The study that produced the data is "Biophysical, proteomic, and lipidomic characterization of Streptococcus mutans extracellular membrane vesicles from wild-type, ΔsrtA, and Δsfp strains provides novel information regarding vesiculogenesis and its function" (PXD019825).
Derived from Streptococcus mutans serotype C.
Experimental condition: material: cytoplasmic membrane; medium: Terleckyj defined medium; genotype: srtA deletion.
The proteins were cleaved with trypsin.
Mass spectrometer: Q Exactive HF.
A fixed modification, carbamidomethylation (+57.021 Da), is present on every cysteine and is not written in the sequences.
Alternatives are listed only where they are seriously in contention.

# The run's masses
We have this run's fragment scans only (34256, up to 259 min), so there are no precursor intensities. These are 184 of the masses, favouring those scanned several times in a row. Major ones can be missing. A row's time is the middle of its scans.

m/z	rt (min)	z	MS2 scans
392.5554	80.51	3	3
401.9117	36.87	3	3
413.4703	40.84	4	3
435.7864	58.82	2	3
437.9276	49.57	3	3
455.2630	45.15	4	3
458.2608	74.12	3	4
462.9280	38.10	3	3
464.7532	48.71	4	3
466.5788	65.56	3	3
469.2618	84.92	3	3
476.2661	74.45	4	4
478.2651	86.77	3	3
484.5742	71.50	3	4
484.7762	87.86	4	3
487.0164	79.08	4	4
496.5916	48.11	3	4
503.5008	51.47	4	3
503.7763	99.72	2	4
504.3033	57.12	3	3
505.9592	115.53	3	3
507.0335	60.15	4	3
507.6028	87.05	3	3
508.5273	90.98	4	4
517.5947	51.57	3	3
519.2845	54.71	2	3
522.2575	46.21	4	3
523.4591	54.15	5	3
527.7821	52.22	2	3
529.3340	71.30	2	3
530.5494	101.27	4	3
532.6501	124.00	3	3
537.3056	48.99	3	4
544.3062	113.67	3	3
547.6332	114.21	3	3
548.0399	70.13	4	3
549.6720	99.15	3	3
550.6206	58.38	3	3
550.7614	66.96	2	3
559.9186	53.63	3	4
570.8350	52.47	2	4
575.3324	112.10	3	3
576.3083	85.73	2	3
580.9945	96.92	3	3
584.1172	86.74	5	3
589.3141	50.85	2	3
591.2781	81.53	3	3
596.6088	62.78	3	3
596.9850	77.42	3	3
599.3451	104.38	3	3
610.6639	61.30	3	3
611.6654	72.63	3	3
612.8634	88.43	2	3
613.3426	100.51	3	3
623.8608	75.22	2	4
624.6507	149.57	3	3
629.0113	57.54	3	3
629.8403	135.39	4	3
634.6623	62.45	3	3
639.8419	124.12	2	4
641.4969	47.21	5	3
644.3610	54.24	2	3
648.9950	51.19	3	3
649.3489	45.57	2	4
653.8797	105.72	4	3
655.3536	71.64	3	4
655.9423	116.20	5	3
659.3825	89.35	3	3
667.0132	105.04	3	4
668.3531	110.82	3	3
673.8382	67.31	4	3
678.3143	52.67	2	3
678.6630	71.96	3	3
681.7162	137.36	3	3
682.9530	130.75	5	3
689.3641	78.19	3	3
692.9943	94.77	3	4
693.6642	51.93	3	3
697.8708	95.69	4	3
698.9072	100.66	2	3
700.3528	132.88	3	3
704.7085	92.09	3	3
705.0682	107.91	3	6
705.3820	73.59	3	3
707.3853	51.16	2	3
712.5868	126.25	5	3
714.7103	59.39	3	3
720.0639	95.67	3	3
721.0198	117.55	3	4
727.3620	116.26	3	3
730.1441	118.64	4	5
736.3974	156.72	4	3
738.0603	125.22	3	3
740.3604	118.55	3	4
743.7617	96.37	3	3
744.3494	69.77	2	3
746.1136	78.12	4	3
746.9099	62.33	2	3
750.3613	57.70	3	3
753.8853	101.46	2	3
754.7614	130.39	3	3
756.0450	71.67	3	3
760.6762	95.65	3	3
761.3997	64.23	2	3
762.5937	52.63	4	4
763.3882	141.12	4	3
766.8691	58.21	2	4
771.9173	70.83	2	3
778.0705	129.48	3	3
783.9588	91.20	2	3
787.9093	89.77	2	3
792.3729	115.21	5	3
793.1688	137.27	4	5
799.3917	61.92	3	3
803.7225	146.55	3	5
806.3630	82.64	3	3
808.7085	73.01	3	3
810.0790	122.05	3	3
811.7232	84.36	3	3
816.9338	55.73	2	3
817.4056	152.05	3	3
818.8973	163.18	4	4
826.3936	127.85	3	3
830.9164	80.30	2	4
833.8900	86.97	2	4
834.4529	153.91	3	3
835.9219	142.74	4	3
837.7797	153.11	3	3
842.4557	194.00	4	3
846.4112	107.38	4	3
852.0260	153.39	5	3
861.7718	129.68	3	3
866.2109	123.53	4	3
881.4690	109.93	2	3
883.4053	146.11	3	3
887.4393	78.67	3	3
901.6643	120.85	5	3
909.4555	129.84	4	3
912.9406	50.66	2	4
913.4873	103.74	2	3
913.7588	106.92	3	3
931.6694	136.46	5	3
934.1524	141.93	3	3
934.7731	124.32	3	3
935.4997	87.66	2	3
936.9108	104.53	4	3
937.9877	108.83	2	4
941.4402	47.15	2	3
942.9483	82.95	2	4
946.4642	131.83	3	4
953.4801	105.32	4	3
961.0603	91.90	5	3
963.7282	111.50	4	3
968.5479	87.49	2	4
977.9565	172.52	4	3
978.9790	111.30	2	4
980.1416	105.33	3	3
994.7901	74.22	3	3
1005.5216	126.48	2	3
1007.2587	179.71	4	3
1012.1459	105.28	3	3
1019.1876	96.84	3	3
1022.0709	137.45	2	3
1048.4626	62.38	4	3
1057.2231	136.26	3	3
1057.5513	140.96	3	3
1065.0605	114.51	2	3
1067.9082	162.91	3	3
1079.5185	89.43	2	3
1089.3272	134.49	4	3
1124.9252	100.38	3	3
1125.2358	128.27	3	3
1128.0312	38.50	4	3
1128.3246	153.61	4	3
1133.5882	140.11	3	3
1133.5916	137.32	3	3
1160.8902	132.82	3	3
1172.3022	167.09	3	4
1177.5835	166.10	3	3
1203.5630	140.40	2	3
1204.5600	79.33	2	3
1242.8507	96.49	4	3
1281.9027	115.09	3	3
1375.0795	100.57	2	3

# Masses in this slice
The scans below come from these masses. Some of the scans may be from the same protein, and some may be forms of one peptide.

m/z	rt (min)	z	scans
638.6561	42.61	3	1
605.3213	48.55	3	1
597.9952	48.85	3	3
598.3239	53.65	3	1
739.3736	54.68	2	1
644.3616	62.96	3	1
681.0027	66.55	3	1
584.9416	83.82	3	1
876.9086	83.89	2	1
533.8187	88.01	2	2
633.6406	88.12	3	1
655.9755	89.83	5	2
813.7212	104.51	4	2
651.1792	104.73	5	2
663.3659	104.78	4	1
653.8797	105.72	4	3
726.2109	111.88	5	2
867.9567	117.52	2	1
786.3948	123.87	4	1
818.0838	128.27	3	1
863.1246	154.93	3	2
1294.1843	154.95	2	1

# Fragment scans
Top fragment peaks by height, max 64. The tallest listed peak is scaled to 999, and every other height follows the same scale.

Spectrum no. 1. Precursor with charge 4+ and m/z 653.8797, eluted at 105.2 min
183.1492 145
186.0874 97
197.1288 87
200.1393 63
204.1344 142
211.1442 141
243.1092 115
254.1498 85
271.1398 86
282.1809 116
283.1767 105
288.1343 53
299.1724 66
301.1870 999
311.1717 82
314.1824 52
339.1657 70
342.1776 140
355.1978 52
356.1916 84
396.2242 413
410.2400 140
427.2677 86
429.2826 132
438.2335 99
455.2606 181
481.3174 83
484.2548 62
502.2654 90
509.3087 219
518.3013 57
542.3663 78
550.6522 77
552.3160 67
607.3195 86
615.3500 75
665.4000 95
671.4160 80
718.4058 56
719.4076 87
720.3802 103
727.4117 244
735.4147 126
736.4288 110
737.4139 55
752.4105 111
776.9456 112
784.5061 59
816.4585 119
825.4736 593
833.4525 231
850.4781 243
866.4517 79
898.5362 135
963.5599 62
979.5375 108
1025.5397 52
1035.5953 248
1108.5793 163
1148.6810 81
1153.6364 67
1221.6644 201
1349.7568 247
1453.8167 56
Ranking:
1) VGNALPLANIPVGTFIHNIELKPGK - 99%
Fragment assignments: 183.1492: internal LP-CO; 186.0874: internal NA; 197.1288: internal PV; 204.1344: y(2); 211.1442: internal LP; 243.1092: internal GNA; 254.1498: internal PVG; 271.1398: b(3); 282.1809: internal ALP; 283.1767: y(3)-H2O; 299.1724: internal NAL; 301.1870: y(3); 314.1824: a(4); 342.1776: b(4); 355.1978: internal PVGT; 356.1916: internal GNAL; 396.2242: internal NALP; 427.2677: a(5); 429.2826: y(4); 438.2335: b(5)-NH3; 455.2606: b(5); 502.2654: internal PVGTF; 509.3087: internal PLANI; 518.3013: y(9)++; 542.3663: y(5); 550.6522: y(15)+++; 552.3160: b(6); 615.3500: internal PVGTFI; 665.4000: b(7); 718.4058: y(13)-H2O++; 719.4076: b(8)-NH3; 727.4117: y(13)++; 736.4288: b(8); 776.9456: y(14)++; 825.4736: y(15)++; 833.4525: b(9)-NH3; 850.4781: b(9); 898.5362: y(8); 963.5599: b(10); 1035.5953: y(9); 1148.6810: y(10); 1453.8167: y(13)

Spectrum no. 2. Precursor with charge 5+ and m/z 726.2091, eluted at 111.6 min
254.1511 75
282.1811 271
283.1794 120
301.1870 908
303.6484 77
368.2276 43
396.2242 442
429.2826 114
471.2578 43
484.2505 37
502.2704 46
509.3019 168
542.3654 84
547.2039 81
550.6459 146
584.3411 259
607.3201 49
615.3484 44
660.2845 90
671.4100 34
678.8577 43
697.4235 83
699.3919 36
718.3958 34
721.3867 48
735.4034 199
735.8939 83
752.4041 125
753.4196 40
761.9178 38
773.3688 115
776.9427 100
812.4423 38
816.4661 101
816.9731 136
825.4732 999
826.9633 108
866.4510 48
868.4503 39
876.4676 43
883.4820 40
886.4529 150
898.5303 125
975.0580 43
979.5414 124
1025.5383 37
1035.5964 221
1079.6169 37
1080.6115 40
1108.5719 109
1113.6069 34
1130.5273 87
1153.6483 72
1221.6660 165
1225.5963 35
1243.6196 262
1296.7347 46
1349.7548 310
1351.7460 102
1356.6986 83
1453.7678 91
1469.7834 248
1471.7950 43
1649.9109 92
Compared with scan 1, this peptide measures about 1014.52 Da heavier. Shared peaks include scan 1's y(3), y(4), y(5), y(8), y(9), y(14)++, y(15)++ and y(15)+++. Shifted by that mass: that scan's b(4) to 1356.6986 (b(14) here), b(5) to 1469.7834 (b(15) here).
Ranking:
1) IISGSEADIKVGN[Deamidated]ALPLANIPVGTFIHNIELKPGK - 85%
Fragment assignments: 254.1511: internal PVG; 282.1811: internal ALP; 301.1870: y(3); 396.2242: internal PLAN; 429.2826: y(4); 509.3019: y(9)-H2O++; 542.3654: y(5); 550.6459: y(15)+++; 615.3484: internal PVGTFI; 671.4100: y(6); 678.8577: b(14)++; 718.3958: y(13)-H2O++; 735.4034: b(15)++; 773.3688: b(8); 776.9427: y(14)++; 816.4661: y(15)-H2O++; 816.9731: y(15)-H2O++ iso1; 825.4732: y(15)++; 868.4503: b(9)-H2O; 886.4529: b(9); 898.5303: y(8); 1035.5964: y(9); 1079.6169: y(20)++; 1113.6069: b(11); 1296.7347: b(26)++; 1356.6986: b(14); 1469.7834: b(15)

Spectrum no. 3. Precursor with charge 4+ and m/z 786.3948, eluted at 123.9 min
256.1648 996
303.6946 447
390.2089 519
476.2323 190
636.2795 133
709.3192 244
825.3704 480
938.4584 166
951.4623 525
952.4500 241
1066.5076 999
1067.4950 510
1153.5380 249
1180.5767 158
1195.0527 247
Ranking:
1) GVVVAETVEQAVEAAHEMLLDNKFGDSGAR - 60%
Fragment assignments: 256.1648: b(3); 390.2089: y(4); 476.2323: y(9)++; 709.3192: y(7); 951.4623: y(9); 1066.5076: y(10)

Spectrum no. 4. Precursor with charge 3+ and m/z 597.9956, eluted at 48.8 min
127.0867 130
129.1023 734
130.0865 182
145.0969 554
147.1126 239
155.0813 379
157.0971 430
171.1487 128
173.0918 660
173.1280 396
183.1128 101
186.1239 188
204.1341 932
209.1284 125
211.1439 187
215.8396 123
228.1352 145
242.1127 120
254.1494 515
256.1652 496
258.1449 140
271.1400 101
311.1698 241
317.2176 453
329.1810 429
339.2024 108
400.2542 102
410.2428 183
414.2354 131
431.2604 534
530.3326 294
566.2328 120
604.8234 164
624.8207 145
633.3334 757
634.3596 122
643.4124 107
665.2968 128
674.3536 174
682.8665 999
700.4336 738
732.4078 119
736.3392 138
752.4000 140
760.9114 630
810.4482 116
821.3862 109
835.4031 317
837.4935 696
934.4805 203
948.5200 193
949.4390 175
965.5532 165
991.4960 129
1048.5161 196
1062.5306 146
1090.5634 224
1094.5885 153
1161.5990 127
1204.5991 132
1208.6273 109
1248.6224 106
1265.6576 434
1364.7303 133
Ranking:
1) ATVGVVGNEQHGLVNLGK - 99%
Fragment assignments: 129.1023: y(1)-H2O; 130.0865: y(1)-NH3; 145.0969: a(2); 147.1126: y(1); 155.0813: b(2)-H2O; 157.0971: internal VG; 173.0918: b(2); 186.1239: y(2)-H2O; 204.1341: y(2); 228.1352: internal NL; 254.1494: b(3)-H2O; 256.1652: internal VGV; 258.1449: internal TVG; 271.1400: internal VGN; 311.1698: b(4)-H2O; 317.2176: y(3); 329.1810: b(4); 410.2428: b(5)-H2O; 414.2354: y(4)-NH3; 431.2604: y(4); 530.3326: y(5); 604.8234: y(11)++; 624.8207: y(12)-NH3++; 633.3334: y(12)++; 643.4124: y(6); 674.3536: y(13)-NH3++; 682.8665: y(13)++; 700.4336: y(7); 732.4078: y(14)++; 752.4000: y(15)-NH3++; 760.9114: y(15)++; 810.4482: y(16)++; 837.4935: y(8); 948.5200: y(9)-NH3; 965.5532: y(9); 1094.5885: y(10); 1208.6273: y(11); 1248.6224: y(12)-NH3; 1265.6576: y(12); 1364.7303: y(13)

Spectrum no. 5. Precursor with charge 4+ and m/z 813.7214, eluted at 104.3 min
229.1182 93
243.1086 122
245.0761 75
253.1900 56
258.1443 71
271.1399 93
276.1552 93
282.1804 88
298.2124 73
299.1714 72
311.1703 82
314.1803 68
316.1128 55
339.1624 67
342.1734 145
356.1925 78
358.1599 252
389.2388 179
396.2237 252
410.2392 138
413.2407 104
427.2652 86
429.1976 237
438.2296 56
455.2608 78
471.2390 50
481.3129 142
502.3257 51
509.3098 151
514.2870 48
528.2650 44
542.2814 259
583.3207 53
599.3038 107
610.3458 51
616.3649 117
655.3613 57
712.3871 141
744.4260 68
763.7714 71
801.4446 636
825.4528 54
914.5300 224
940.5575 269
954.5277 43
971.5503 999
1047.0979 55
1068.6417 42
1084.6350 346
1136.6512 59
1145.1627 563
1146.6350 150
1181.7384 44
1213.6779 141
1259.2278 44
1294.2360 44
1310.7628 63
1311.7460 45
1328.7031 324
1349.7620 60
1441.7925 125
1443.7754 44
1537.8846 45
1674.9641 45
Relative to scan 1, the neutral mass is about 639.37 Da heavier. The peaks in common include scan 1's b(3), b(4) and b(5). Shifted by that mass: that scan's y(3) to 940.5575 (y(9) here), y(4) to 1068.6417 (y(10) here), y(5) to 1181.7384 (y(11) here), y(8) to 1537.8846 (y(14) here), y(9) to 1674.9641 (y(15) here).
Ranking:
1) VGNALPLANIPVGTFIHNIELKPGKGAELIR - 90%
Fragment assignments: 243.1086: internal GNA; 258.1443: internal VGT; 271.1399: b(3); 282.1804: internal ALP; 299.1714: internal NAL; 314.1803: a(4); 342.1734: b(4); 356.1925: internal GNAL; 396.2237: internal NALP; 427.2652: a(5); 438.2296: b(5)-NH3; 455.2608: b(5); 509.3098: internal PLANI; 763.7714: y(21)+++; 940.5575: y(9); 971.5503: b(19)++; 1047.0979: y(19)++; 1068.6417: y(10); 1136.6512: y(21)-NH3++; 1145.1627: y(21)++; 1181.7384: y(11); 1294.2360: y(24)++; 1310.7628: y(12); 1537.8846: y(14); 1674.9641: y(15)

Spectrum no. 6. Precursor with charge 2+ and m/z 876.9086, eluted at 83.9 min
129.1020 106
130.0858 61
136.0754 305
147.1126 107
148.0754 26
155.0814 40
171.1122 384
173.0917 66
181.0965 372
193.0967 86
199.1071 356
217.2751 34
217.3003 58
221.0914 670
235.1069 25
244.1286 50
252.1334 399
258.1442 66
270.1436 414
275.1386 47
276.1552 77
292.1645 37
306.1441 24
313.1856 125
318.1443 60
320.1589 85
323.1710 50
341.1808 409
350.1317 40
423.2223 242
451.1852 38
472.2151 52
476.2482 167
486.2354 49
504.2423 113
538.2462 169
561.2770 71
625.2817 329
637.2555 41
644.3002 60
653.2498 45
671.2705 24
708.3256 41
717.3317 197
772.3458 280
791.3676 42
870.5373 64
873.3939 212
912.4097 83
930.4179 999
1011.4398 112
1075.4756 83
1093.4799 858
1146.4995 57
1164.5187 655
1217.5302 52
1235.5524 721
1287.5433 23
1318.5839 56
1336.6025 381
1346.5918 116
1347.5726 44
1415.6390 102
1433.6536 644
Ranking:
1) YGVPTAAYGTFSDFEK - 99%
Fragment assignments: 129.1020: y(1)-H2O; 130.0858: y(1)-NH3; 136.0754: imm. Y; 147.1126: y(1); 155.0814: internal TA-H2O; 171.1122: internal PT-CO; 173.0917: internal TA; 181.0965: internal PT-H2O; 193.0967: a(2); 199.1071: internal PT; 221.0914: b(2); 235.1069: internal AY; 244.1286: internal TAA; 252.1334: internal PTA-H2O; 258.1442: y(2)-H2O; 270.1436: internal PTA; 276.1552: y(2); 292.1645: a(3); 306.1441: internal AAY; 320.1589: b(3); 341.1808: internal PTAA; 350.1317: internal FSD; 423.2223: y(3); 504.2423: internal PTAAY; 538.2462: y(4); 625.2817: y(5); 708.3256: y(13)-H2O++; 717.3317: y(13)++; 772.3458: y(6); 873.3939: y(7); 912.4097: y(8)-H2O; 930.4179: y(8); 1075.4756: y(9)-H2O; 1093.4799: y(9); 1146.4995: y(10)-H2O; 1164.5187: y(10); 1235.5524: y(11); 1318.5839: y(12)-H2O; 1336.6025: y(12); 1415.6390: y(13)-H2O; 1433.6536: y(13)

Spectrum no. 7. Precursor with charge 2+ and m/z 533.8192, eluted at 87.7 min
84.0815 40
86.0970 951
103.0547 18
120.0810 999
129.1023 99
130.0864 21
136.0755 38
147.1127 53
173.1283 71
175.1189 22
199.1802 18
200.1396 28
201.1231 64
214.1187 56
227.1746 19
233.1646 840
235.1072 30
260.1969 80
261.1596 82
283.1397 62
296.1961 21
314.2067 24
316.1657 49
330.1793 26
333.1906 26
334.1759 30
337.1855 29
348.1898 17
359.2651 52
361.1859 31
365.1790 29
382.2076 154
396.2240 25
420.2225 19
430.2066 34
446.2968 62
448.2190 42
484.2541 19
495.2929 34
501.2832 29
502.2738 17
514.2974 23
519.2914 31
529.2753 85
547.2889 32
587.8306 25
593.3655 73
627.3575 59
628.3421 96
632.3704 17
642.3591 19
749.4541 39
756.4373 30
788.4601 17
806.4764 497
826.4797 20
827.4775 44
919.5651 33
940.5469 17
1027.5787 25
Ranking:
1) FIGGVFSVLK - 99%
Fragment assignments: 84.0815: imm. K-NH3; 86.0970: imm. L/I; 120.0810: imm. F; 129.1023: y(1)-H2O; 130.0864: y(1)-NH3; 147.1127: y(1); 214.1187: internal GGV; 233.1646: a(2); 235.1072: internal FS; 260.1969: y(2); 261.1596: b(2); 316.1657: internal VFS-H2O; 334.1759: internal VFS; 359.2651: y(3); 361.1859: internal GGVF; 446.2968: y(4); 593.3655: y(5); 749.4541: y(7); 788.4601: y(8)-H2O; 806.4764: y(8); 919.5651: y(9)

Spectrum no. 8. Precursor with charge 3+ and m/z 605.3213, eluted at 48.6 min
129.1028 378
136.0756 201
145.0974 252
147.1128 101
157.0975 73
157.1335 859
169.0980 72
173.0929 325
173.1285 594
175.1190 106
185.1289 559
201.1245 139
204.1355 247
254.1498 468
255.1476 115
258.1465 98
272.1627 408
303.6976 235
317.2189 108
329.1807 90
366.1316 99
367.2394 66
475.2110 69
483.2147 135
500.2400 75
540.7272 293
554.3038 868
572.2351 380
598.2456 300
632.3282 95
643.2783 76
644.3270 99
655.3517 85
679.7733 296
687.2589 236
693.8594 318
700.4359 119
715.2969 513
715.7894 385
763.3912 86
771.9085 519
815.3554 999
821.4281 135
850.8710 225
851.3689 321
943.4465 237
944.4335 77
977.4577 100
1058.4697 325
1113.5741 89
Compared with scan 4, the neutral mass is about 21.98 Da heavier. The peaks in common include that scan's b(2), b(4), y(1), y(2), y(3) and y(7). Shifted by that mass, divided by the ion's charge: scan 4's y(12)++ to 644.3270, y(13)++ to 693.8594, y(15)++ to 771.9085, y(16)++ to 821.4281.
Ranking:
1) ATVGVVGNEQHGLVNLGK plus a sodium ion in place of a proton (+21.982 Da), site not determined - 90%
Fragment assignments: 129.1028: y(1)-H2O; 145.0974: a(2); 147.1128: y(1); 173.0929: b(2); 204.1355: y(2); 254.1498: b(3)-H2O; 258.1465: internal TVG; 272.1627: b(3); 317.2189: y(3); 329.1807: b(4); 644.3270: y(12)++; 693.8594: y(13)++; 700.4359: y(7); 763.3912: y(15)-NH3++; 771.9085: y(15)++; 821.4281: y(16)++; 977.4577: b(10)

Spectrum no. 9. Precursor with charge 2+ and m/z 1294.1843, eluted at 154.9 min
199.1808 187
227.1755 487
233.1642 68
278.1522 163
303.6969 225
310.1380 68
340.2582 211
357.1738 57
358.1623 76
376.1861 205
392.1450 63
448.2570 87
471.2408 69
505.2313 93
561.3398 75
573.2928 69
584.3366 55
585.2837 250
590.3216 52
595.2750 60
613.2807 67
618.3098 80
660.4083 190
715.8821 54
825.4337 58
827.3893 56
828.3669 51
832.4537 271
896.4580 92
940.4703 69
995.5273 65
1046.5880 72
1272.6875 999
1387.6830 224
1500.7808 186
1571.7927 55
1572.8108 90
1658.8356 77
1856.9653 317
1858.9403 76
Ranking:
1) LLLFDEPTSALDPETIGDVLAVMK - 99%
Fragment assignments: 199.1808: a(2); 227.1755: b(2); 278.1522: y(2); 340.2582: b(3); 357.1738: internal PTSA; 376.1861: internal LFD; 392.1450: internal FDE; 448.2570: y(4); 505.2313: internal LFDE; 561.3398: y(5); 584.3366: b(5)-H2O; 585.2837: internal PTSALD; 613.2807: internal PETIGD; 660.4083: y(6); 832.4537: y(8); 1046.5880: y(10); 1272.6875: y(12); 1500.7808: y(14); 1856.9653: y(18)

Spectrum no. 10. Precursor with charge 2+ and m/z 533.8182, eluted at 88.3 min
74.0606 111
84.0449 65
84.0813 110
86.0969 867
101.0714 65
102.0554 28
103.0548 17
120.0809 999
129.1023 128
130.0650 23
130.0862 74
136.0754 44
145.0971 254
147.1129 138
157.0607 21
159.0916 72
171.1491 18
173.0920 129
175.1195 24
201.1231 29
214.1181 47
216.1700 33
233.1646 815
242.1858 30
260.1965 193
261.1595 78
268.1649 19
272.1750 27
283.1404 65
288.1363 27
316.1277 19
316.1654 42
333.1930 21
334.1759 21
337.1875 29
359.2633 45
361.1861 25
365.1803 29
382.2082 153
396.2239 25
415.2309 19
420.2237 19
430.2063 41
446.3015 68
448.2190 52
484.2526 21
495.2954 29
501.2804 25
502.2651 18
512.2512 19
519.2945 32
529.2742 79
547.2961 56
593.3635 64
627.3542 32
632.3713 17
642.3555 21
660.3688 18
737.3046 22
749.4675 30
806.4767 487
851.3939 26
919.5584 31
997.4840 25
Same precursor as scan 7. Recurring here: scan 7's b(2), y(1), y(2), y(3), y(4), y(5), y(8) and y(9).
Ranking:
1) FIGGVFSVLK - 99%
Fragment assignments: 84.0813: imm. K-NH3; 86.0969: imm. L/I; 120.0809: imm. F; 129.1023: y(1)-H2O; 130.0862: y(1)-NH3; 147.1129: y(1); 214.1181: internal GGV; 233.1646: a(2); 242.1858: y(2)-H2O; 260.1965: y(2); 261.1595: b(2); 316.1654: internal VFS-H2O; 334.1759: internal VFS; 359.2633: y(3); 361.1861: internal GGVF; 446.3015: y(4); 593.3635: y(5); 806.4767: y(8); 919.5584: y(9)

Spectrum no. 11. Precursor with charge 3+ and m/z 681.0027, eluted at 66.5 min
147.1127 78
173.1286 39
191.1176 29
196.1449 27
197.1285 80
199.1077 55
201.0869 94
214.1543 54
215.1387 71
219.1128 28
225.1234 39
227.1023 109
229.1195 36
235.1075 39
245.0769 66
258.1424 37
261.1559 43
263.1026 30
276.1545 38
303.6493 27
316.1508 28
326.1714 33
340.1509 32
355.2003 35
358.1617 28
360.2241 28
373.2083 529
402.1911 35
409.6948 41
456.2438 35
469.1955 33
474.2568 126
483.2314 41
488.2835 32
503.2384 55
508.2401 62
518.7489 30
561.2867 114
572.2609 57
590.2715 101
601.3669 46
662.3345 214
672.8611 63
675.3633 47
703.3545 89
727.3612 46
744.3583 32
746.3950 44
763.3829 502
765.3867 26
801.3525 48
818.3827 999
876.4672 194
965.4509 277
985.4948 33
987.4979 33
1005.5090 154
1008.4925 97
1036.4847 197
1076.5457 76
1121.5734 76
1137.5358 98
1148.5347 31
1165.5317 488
Ranking:
1) RNMTSLDFAEITTSTPEK - 99%
Fragment assignments: 147.1127: y(1); 191.1176: internal FA-CO; 197.1285: internal IT-H2O; 199.1077: internal TP; 201.0869: internal AE; 215.1387: internal IT; 219.1128: internal FA; 227.1023: internal PE; 229.1195: y(4)-NH3++; 235.1075: internal DF-CO; 258.1424: y(2)-H2O; 263.1026: internal DF; 276.1545: y(2); 316.1508: internal SLD; 355.2003: y(3)-H2O; 373.2083: y(3); 402.1911: b(3); 409.6948: b(7)++; 456.2438: y(4)-H2O; 474.2568: y(4); 483.2314: b(8)++; 503.2384: b(4); 518.7489: b(9)++; 561.2867: y(5); 572.2609: b(5)-H2O; 590.2715: b(5); 662.3345: y(6); 675.3633: a(6); 703.3545: b(6); 763.3829: y(7); 801.3525: b(7)-NH3; 818.3827: b(7); 876.4672: y(8); 965.4509: b(8); 987.4979: y(9)-H2O; 1005.5090: y(9); 1008.4925: a(9); 1036.4847: b(9); 1076.5457: y(10); 1137.5358: a(10); 1165.5317: b(10)

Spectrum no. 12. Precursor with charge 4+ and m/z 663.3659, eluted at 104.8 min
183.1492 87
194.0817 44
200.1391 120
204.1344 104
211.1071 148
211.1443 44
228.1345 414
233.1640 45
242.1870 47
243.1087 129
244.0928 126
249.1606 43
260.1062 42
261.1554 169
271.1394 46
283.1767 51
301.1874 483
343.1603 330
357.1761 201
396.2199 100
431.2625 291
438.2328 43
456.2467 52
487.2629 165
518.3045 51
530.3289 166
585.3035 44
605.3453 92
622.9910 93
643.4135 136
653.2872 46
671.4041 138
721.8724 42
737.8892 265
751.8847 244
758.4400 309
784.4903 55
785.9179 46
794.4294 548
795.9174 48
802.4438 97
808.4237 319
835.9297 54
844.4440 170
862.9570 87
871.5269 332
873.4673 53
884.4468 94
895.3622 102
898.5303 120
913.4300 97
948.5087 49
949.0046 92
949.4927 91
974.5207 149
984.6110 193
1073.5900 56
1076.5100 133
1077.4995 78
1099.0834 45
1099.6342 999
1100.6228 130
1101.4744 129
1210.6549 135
Ranking: no peptide assigned

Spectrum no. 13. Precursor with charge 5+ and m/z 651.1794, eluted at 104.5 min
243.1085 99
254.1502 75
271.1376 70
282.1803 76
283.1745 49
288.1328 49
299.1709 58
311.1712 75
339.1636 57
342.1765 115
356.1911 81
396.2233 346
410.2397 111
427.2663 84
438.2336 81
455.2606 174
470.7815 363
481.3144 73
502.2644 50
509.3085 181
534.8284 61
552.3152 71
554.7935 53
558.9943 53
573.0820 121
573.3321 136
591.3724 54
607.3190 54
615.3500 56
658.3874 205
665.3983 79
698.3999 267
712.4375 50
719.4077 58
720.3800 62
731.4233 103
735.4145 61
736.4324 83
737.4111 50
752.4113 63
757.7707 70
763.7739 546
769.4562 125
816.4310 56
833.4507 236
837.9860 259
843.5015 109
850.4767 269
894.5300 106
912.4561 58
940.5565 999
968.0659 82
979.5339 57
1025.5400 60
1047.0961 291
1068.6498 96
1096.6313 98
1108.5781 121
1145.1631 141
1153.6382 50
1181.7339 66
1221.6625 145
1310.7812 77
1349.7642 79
Same neutral mass as scan 5, at another charge and at about the same time. Recurring here: scan 5's b(5), y(9), y(10), y(11), y(12), y(19)++, y(21)++ and y(21)+++.
Ranking:
1) VGNALPLANIPVGTFIHNIELKPGKGAELIR - 99%
Fragment assignments: 243.1085: internal GNA; 254.1502: internal PVG; 271.1376: b(3); 282.1803: internal ALP; 283.1745: internal KPG; 299.1709: internal NAL; 342.1765: b(4); 356.1911: internal GNAL; 396.2233: internal NALP; 427.2663: a(5); 438.2336: b(5)-NH3; 455.2606: b(5); 470.7815: y(9)++; 502.2644: internal PVGTF; 509.3085: internal PLANI; 534.8284: y(10)++; 552.3152: b(6); 558.9943: y(15)+++; 591.3724: y(11)++; 615.3500: internal PVGTFI; 658.3874: y(6); 665.3983: b(7); 698.3999: y(19)+++; 712.4375: y(13)++; 719.4077: b(8)-NH3; 731.4233: y(20)+++; 736.4324: b(8); 763.7739: y(21)+++; 769.4562: y(14)++; 833.4507: b(9)-NH3; 837.9860: y(15)++; 843.5015: y(8); 850.4767: b(9); 894.5300: y(16)++; 940.5565: y(9); 968.0659: y(17)++; 1047.0961: y(19)++; 1068.6498: y(10); 1096.6313: y(20)++; 1145.1631: y(21)++; 1181.7339: y(11); 1310.7812: y(12)

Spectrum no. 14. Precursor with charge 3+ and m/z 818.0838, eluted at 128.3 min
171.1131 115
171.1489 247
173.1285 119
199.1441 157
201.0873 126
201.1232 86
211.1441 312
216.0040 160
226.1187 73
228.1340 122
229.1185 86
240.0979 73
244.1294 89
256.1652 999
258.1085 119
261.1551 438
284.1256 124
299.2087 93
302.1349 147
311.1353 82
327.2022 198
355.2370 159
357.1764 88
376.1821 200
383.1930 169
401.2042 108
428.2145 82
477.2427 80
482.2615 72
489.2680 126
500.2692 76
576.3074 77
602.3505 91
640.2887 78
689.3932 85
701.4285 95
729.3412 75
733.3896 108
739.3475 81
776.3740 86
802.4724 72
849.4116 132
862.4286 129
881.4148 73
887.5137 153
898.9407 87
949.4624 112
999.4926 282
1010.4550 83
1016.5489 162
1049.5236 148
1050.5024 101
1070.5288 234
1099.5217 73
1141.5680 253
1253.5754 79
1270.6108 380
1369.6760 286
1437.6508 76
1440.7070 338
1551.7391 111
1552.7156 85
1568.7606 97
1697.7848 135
Ranking:
1) GVVVAETVEQAVEAAHEMLLDNK - 99%
Fragment assignments: 171.1131: internal VA; 171.1489: internal VV-CO; 173.1285: internal TV-CO; 199.1441: internal VV; 201.0873: internal AE; 201.1232: internal TV; 229.1185: internal VE; 240.0979: internal EQ-H2O; 244.1294: y(2)-NH3; 256.1652: b(3); 258.1085: internal EQ; 261.1551: y(2); 284.1256: internal AET-H2O; 302.1349: internal AET; 355.2370: b(4); 357.1764: internal VEQ; 376.1821: y(3); 401.2042: internal VAET; 428.2145: internal VEQA; 489.2680: y(4); 602.3505: y(5); 733.3896: y(6); 776.3740: y(14)-NH3++; 849.4116: y(15)++; 862.4286: y(7); 898.9407: y(16)++; 949.4624: y(17)++; 999.4926: y(8); 1049.5236: y(19)++; 1070.5288: y(9); 1141.5680: y(10); 1253.5754: y(11)-NH3; 1270.6108: y(11); 1369.6760: y(12); 1440.7070: y(13); 1551.7391: y(14)-NH3; 1568.7606: y(14)

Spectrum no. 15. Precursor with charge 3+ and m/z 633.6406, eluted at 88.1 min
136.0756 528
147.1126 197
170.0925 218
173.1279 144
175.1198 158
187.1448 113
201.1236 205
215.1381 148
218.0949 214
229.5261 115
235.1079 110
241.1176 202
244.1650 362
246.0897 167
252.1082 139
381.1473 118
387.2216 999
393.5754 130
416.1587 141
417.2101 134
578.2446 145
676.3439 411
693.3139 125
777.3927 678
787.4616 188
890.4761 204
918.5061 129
Ranking:
1) NMTSLDFAEITTSTPE[Methyl]K - 40%
Fragment assignments: 147.1126: y(1); 173.1279: internal SL-CO; 187.1448: internal IT-CO; 201.1236: internal SL; 215.1381: internal IT; 218.0949: a(2); 241.1176: internal PE[Methyl]; 246.0897: b(2); 387.2216: y(3); 416.1587: b(4)-H2O; 676.3439: y(6); 777.3927: y(7); 890.4761: y(8)

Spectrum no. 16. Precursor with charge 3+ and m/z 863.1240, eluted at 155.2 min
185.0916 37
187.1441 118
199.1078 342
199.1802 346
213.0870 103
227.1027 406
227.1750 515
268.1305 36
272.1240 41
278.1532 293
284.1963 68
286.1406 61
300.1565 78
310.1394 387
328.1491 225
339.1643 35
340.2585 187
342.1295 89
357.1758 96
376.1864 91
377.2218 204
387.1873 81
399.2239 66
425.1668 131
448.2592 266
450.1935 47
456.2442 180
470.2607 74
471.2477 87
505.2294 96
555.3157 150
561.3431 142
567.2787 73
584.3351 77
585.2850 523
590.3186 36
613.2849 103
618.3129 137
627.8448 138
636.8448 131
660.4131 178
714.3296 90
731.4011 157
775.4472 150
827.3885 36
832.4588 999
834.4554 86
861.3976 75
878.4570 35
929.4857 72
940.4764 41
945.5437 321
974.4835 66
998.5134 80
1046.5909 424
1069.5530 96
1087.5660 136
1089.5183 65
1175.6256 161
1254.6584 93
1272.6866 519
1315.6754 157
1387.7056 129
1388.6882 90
Same neutral mass as scan 9, at another charge and at about the same time. The peaks in common include scan 9's b(3), y(2), y(4), y(5), y(6), y(8), y(10) and y(12).
Ranking:
1) LLLFDEPTSALDPETIGDVLAVMK - 99%
Fragment assignments: 185.0916: internal DP-CO; 199.1078: internal PT; 199.1802: a(2); 213.0870: internal DP; 227.1027: internal EP; 227.1750: b(2); 268.1305: internal PTS-H2O; 272.1240: internal GDV; 278.1532: y(2); 284.1963: internal VLA; 286.1406: internal PTS; 300.1565: internal ALD; 310.1394: internal EPT-H2O; 328.1491: internal EPT; 340.2585: b(3); 342.1295: internal DEP; 357.1758: internal PTSA; 376.1864: internal LFD; 377.2218: y(3); 387.1873: internal SALD; 399.2239: internal DVLA; 448.2592: y(4); 470.2607: internal PTSAL; 505.2294: internal LFDE; 561.3431: y(5); 585.2850: internal PTSALD; 613.2849: internal PETIGD; 627.8448: y(12)-H2O++; 636.8448: y(12)++; 660.4131: y(6); 731.4011: b(6); 832.4588: y(8); 945.5437: y(9); 998.5134: b(9)-H2O; 1046.5909: y(10); 1069.5530: b(10)-H2O; 1087.5660: b(10); 1175.6256: y(11); 1272.6866: y(12); 1315.6754: b(12); 1387.7056: y(13)

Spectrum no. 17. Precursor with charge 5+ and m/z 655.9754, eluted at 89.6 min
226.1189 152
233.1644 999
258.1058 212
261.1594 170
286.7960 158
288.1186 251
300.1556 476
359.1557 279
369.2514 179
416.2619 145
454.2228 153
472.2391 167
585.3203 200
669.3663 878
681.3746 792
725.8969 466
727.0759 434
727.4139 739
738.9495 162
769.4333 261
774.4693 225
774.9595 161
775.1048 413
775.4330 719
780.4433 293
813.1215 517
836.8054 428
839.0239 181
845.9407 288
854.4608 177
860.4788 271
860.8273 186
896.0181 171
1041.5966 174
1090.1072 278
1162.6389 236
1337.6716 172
Ranking:
1) TADAILLAAIGSPQYDKAPVRPEQGLLAIRK - 90%
Fragment assignments: 258.1058: internal ADA; 288.1186: b(3); 300.1556: internal DAI; 359.1557: b(4); 454.2228: b(5)-H2O; 472.2391: b(5); 585.3203: b(6); 727.0759: y(19)+++; 727.4139: y(19)+++ iso1; 738.9495: y(13)++; 769.4333: b(8); 774.4693: y(14)++; 775.1048: y(21)+++; 775.4330: y(21)+++ iso1; 896.0181: y(16)++; 1041.5966: y(18)++; 1090.1072: y(19)++

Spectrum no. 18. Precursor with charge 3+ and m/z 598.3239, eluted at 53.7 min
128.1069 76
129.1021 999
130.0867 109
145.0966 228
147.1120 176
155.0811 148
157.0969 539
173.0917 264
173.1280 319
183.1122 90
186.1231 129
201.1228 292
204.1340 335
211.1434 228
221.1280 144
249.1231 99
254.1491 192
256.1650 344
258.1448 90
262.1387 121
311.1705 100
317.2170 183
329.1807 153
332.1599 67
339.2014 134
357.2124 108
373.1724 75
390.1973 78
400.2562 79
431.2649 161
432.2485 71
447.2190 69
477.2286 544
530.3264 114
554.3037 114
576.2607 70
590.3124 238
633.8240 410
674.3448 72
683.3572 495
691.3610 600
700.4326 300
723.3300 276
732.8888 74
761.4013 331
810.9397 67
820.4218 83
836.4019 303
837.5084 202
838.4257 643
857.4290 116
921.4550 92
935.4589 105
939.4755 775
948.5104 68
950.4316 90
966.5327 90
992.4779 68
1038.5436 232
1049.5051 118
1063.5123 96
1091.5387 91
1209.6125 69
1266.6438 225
Against scan 4, this peptide measures about 0.98 Da heavier. Recurring here: scan 4's b(2), b(4), y(1), y(2), y(3), y(4), y(5) and y(7). Moved by the same mass, divided by the ion's charge: scan 4's y(9) to 966.5327, y(11) to 1209.6125, y(12) to 1266.6438, y(12)++ to 633.8240, y(13)++ to 683.3572.
Ranking:
1) ATVGVVGNEQ[Deamidated]HGLVNLGK - 80%
2) ATVGVVGN[Deamidated]EQHGLVNLGK - 15%
Too few site-determining ions to place the modification firmly.
Fragment assignments for the first candidate: 129.1021: y(1)-H2O; 130.0867: y(1)-NH3; 145.0966: a(2); 147.1120: y(1); 155.0811: b(2)-H2O; 173.0917: b(2); 186.1231: y(2)-H2O; 204.1340: y(2); 254.1491: b(3)-H2O; 256.1650: internal VGV; 258.1448: internal TVG; 311.1705: b(4)-H2O; 317.2170: y(3); 329.1807: b(4); 357.2124: internal TVGV; 431.2649: y(4); 530.3264: y(5); 633.8240: y(12)++; 674.3448: y(13)-H2O++; 683.3572: y(13)++; 700.4326: y(7); 732.8888: y(14)++; 761.4013: y(15)++; 810.9397: y(16)++; 966.5327: y(9); 1209.6125: y(11); 1266.6438: y(12)

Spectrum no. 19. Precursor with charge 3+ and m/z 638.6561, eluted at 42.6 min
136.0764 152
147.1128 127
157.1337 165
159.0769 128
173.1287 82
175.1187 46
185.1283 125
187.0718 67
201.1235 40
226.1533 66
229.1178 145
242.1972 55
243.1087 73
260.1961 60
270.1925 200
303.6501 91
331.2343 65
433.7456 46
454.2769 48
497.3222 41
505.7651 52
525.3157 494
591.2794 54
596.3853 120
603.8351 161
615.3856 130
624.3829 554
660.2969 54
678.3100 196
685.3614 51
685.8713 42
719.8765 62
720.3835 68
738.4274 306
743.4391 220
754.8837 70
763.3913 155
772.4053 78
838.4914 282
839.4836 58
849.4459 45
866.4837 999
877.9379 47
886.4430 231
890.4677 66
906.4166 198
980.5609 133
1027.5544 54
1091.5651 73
Ranking: no confident match

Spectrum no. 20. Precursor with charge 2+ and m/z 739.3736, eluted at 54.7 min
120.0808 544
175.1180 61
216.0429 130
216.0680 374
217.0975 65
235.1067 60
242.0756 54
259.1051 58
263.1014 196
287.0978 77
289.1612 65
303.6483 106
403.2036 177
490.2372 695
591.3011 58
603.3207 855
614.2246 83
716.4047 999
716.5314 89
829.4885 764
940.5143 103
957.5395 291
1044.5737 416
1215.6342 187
Ranking:
1) FDGNSQLLLSNGGR - 99%
Fragment assignments: 120.0808: imm. F; 175.1180: y(1); 235.1067: a(2); 259.1051: internal GNS; 263.1014: b(2); 287.0978: internal DGN; 289.1612: y(3); 403.2036: y(4); 490.2372: y(5); 603.3207: y(6); 716.4047: y(7); 829.4885: y(8); 940.5143: y(9)-NH3; 957.5395: y(9); 1044.5737: y(10); 1215.6342: y(12)

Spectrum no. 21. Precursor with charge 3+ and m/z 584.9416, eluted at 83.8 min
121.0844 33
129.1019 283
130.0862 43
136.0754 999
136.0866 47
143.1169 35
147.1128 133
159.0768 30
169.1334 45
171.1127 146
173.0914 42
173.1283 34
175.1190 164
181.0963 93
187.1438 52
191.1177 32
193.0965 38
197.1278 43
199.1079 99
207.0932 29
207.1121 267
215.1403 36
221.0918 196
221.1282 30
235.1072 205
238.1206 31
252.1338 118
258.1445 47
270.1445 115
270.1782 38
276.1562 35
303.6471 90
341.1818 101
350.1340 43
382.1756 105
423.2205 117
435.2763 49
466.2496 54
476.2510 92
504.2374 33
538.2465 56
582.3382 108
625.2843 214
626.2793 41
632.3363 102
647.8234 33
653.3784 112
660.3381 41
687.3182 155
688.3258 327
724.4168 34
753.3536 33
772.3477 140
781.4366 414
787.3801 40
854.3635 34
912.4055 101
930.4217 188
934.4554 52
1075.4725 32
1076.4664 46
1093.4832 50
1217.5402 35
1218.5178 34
Same neutral mass as scan 6, at another charge and at about the same time. Recurring here: scan 6's y(1), y(2), y(3), y(4), y(5), y(6), y(8) and y(9).
Ranking:
1) YGVPTAAYGTFSDFEK - 99%
Fragment assignments: 129.1019: y(1)-H2O; 130.0862: y(1)-NH3; 136.0754: imm. Y; 147.1128: y(1); 193.0965: a(2); 221.0918: b(2); 252.1338: internal PTA-H2O; 258.1445: y(2)-H2O; 270.1445: internal PTA; 276.1562: y(2); 341.1818: internal PTAA; 350.1340: internal FSD; 423.2205: y(3); 538.2465: y(4); 625.2843: y(5); 632.3363: a(7); 660.3381: b(7); 772.3477: y(6); 912.4055: y(8)-H2O; 930.4217: y(8); 1075.4725: y(9)-H2O; 1076.4664: y(9)-NH3; 1093.4832: y(9); 1217.5402: y(11)-H2O; 1218.5178: y(11)-NH3

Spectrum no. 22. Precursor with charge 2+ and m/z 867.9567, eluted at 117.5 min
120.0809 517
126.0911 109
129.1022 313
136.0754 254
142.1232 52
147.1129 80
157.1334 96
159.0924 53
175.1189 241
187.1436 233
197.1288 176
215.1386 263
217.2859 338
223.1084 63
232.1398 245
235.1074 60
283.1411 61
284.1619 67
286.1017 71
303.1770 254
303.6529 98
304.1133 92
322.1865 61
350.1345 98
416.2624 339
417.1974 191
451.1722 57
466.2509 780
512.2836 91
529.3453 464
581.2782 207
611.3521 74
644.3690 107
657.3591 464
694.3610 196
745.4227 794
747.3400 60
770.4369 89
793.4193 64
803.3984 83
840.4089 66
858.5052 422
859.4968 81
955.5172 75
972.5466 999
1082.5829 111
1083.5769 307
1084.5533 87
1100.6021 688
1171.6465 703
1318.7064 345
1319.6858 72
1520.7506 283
Ranking:
1) LTSDFAQNITDILAGR - 99%
Fragment assignments: 120.0809: imm. F; 175.1189: y(1); 187.1436: a(2); 197.1288: b(2)-H2O; 215.1386: b(2); 232.1398: y(2); 284.1619: b(3)-H2O; 286.1017: internal TSD-H2O; 303.1770: y(3); 304.1133: internal TSD; 350.1345: internal SDF; 416.2624: y(4); 417.1974: b(4); 529.3453: y(5); 644.3690: y(6); 745.4227: y(7); 858.5052: y(8); 955.5172: y(9)-NH3; 972.5466: y(9); 1082.5829: y(10)-H2O; 1083.5769: y(10)-NH3; 1100.6021: y(10); 1171.6465: y(11); 1318.7064: y(12); 1520.7506: y(14)

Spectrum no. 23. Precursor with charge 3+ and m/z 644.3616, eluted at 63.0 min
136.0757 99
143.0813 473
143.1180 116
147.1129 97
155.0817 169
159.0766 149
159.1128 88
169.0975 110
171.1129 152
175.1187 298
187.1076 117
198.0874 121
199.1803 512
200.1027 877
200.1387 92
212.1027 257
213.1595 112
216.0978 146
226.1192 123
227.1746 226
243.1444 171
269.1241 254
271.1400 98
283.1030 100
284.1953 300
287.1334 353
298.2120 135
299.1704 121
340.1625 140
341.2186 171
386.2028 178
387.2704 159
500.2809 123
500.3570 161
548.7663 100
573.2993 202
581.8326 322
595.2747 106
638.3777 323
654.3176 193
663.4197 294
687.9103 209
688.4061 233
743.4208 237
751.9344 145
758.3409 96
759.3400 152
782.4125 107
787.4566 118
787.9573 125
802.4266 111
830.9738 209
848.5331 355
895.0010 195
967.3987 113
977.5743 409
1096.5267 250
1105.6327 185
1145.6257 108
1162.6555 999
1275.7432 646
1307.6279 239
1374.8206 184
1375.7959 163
Ranking:
1) AAGASAQVLGQEGKYILVR - 99%
Fragment assignments: 136.0757: imm. Y; 143.0813: b(2); 143.1180: internal LG-CO; 159.0766: internal AS; 171.1129: internal LG; 175.1187: y(1); 198.0874: internal GAS-H2O; 200.1027: b(3); 213.1595: internal VL; 216.0978: internal GAS; 243.1444: a(4); 269.1241: internal SAQ-H2O; 271.1400: b(4); 287.1334: internal SAQ; 299.1704: internal AQV; 340.1625: b(5)-H2O; 386.2028: internal SAQV; 387.2704: y(3); 500.3570: y(4); 581.8326: y(10)++; 638.3777: y(11)++; 663.4197: y(5); 687.9103: y(12)++; 688.4061: y(12)++ iso1; 743.4208: y(13)-NH3++; 751.9344: y(13)++; 787.4566: y(14)++; 787.9573: y(14)++ iso1; 830.9738: y(15)++; 848.5331: y(7); 895.0010: y(17)++; 977.5743: y(8); 1105.6327: y(9); 1145.6257: y(10)-NH3; 1162.6555: y(10); 1275.7432: y(11); 1374.8206: y(12)
Likely interfering peptide: IIAVLIPNPEDKDGNPPK [z=3] - 147.1129: y(1); 227.1746: b(2); 298.2120: b(3); 341.2186: y(3); 1096.5267: y(10); 1307.6279: y(12)

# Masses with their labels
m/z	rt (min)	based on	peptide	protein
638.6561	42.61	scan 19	unassigned	-
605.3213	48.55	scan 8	ATVGVVGNEQHGLVNLGK, carrying a sodium ion in place of a proton (+21.982 Da) at an undetermined site	rplB
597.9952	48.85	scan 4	ATVGVVGNEQHGLVNLGK	rplB
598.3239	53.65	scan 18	ATVGVVGNEQ[Deamidated]HGLVNLGK (site uncertain)	rplB
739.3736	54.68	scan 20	FDGNSQLLLSNGGR	purD
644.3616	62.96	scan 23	AAGASAQVLGQEGKYILVR	rplB
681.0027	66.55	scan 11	RNMTSLDFAEITTSTPEK	rplB
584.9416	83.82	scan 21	YGVPTAAYGTFSDFEK	purD
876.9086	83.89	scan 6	YGVPTAAYGTFSDFEK	purD
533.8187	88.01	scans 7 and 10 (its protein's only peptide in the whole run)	FIGGVFSVLK	secE (rests on one peptide)
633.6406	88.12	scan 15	NMTSLDFAEITTSTPE[Methyl]K (only a guess)	rplB, if the peptide is right
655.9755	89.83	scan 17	TADAILLAAIGSPQYDKAPVRPEQGLLAIRK	leuB
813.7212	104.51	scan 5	VGNALPLANIPVGTFIHNIELKPGKGAELIR	rplB
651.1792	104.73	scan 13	VGNALPLANIPVGTFIHNIELKPGKGAELIR	rplB
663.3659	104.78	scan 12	unassigned	-
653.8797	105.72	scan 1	VGNALPLANIPVGTFIHNIELKPGK	rplB
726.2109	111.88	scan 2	IISGSEADIKVGN[Deamidated]ALPLANIPVGTFIHNIELKPGK	rplB
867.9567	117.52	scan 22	LTSDFAQNITDILAGR	purD
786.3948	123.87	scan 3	GVVVAETVEQAVEAAHEMLLDNKFGDSGAR (uncertain)	purD, if the peptide is right
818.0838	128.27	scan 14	GVVVAETVEQAVEAAHEMLLDNK	purD
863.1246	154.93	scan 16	LLLFDEPTSALDPETIGDVLAVMK	glnQ
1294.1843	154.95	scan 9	LLLFDEPTSALDPETIGDVLAVMK	glnQ

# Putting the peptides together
- Scans 1, 2, 4, 5, 8, 11, 13, 18 and 23: 6 peptides of Large ribosomal subunit protein uL2 (rplB, A0AAX1K108). These scans cover residues 14-31, 116-175 and 190-207 of its 277 residues. Scan 15 may belong here too.
- Scans 6, 14, 20, 21 and 22: 4 peptides of Phosphoribosylamine--glycine ligase (purD, A0AAX1K244). These scans cover residues 114-129, 153-175, 301-316 and 365-378 of its 419 residues. Scan 3 may belong here too.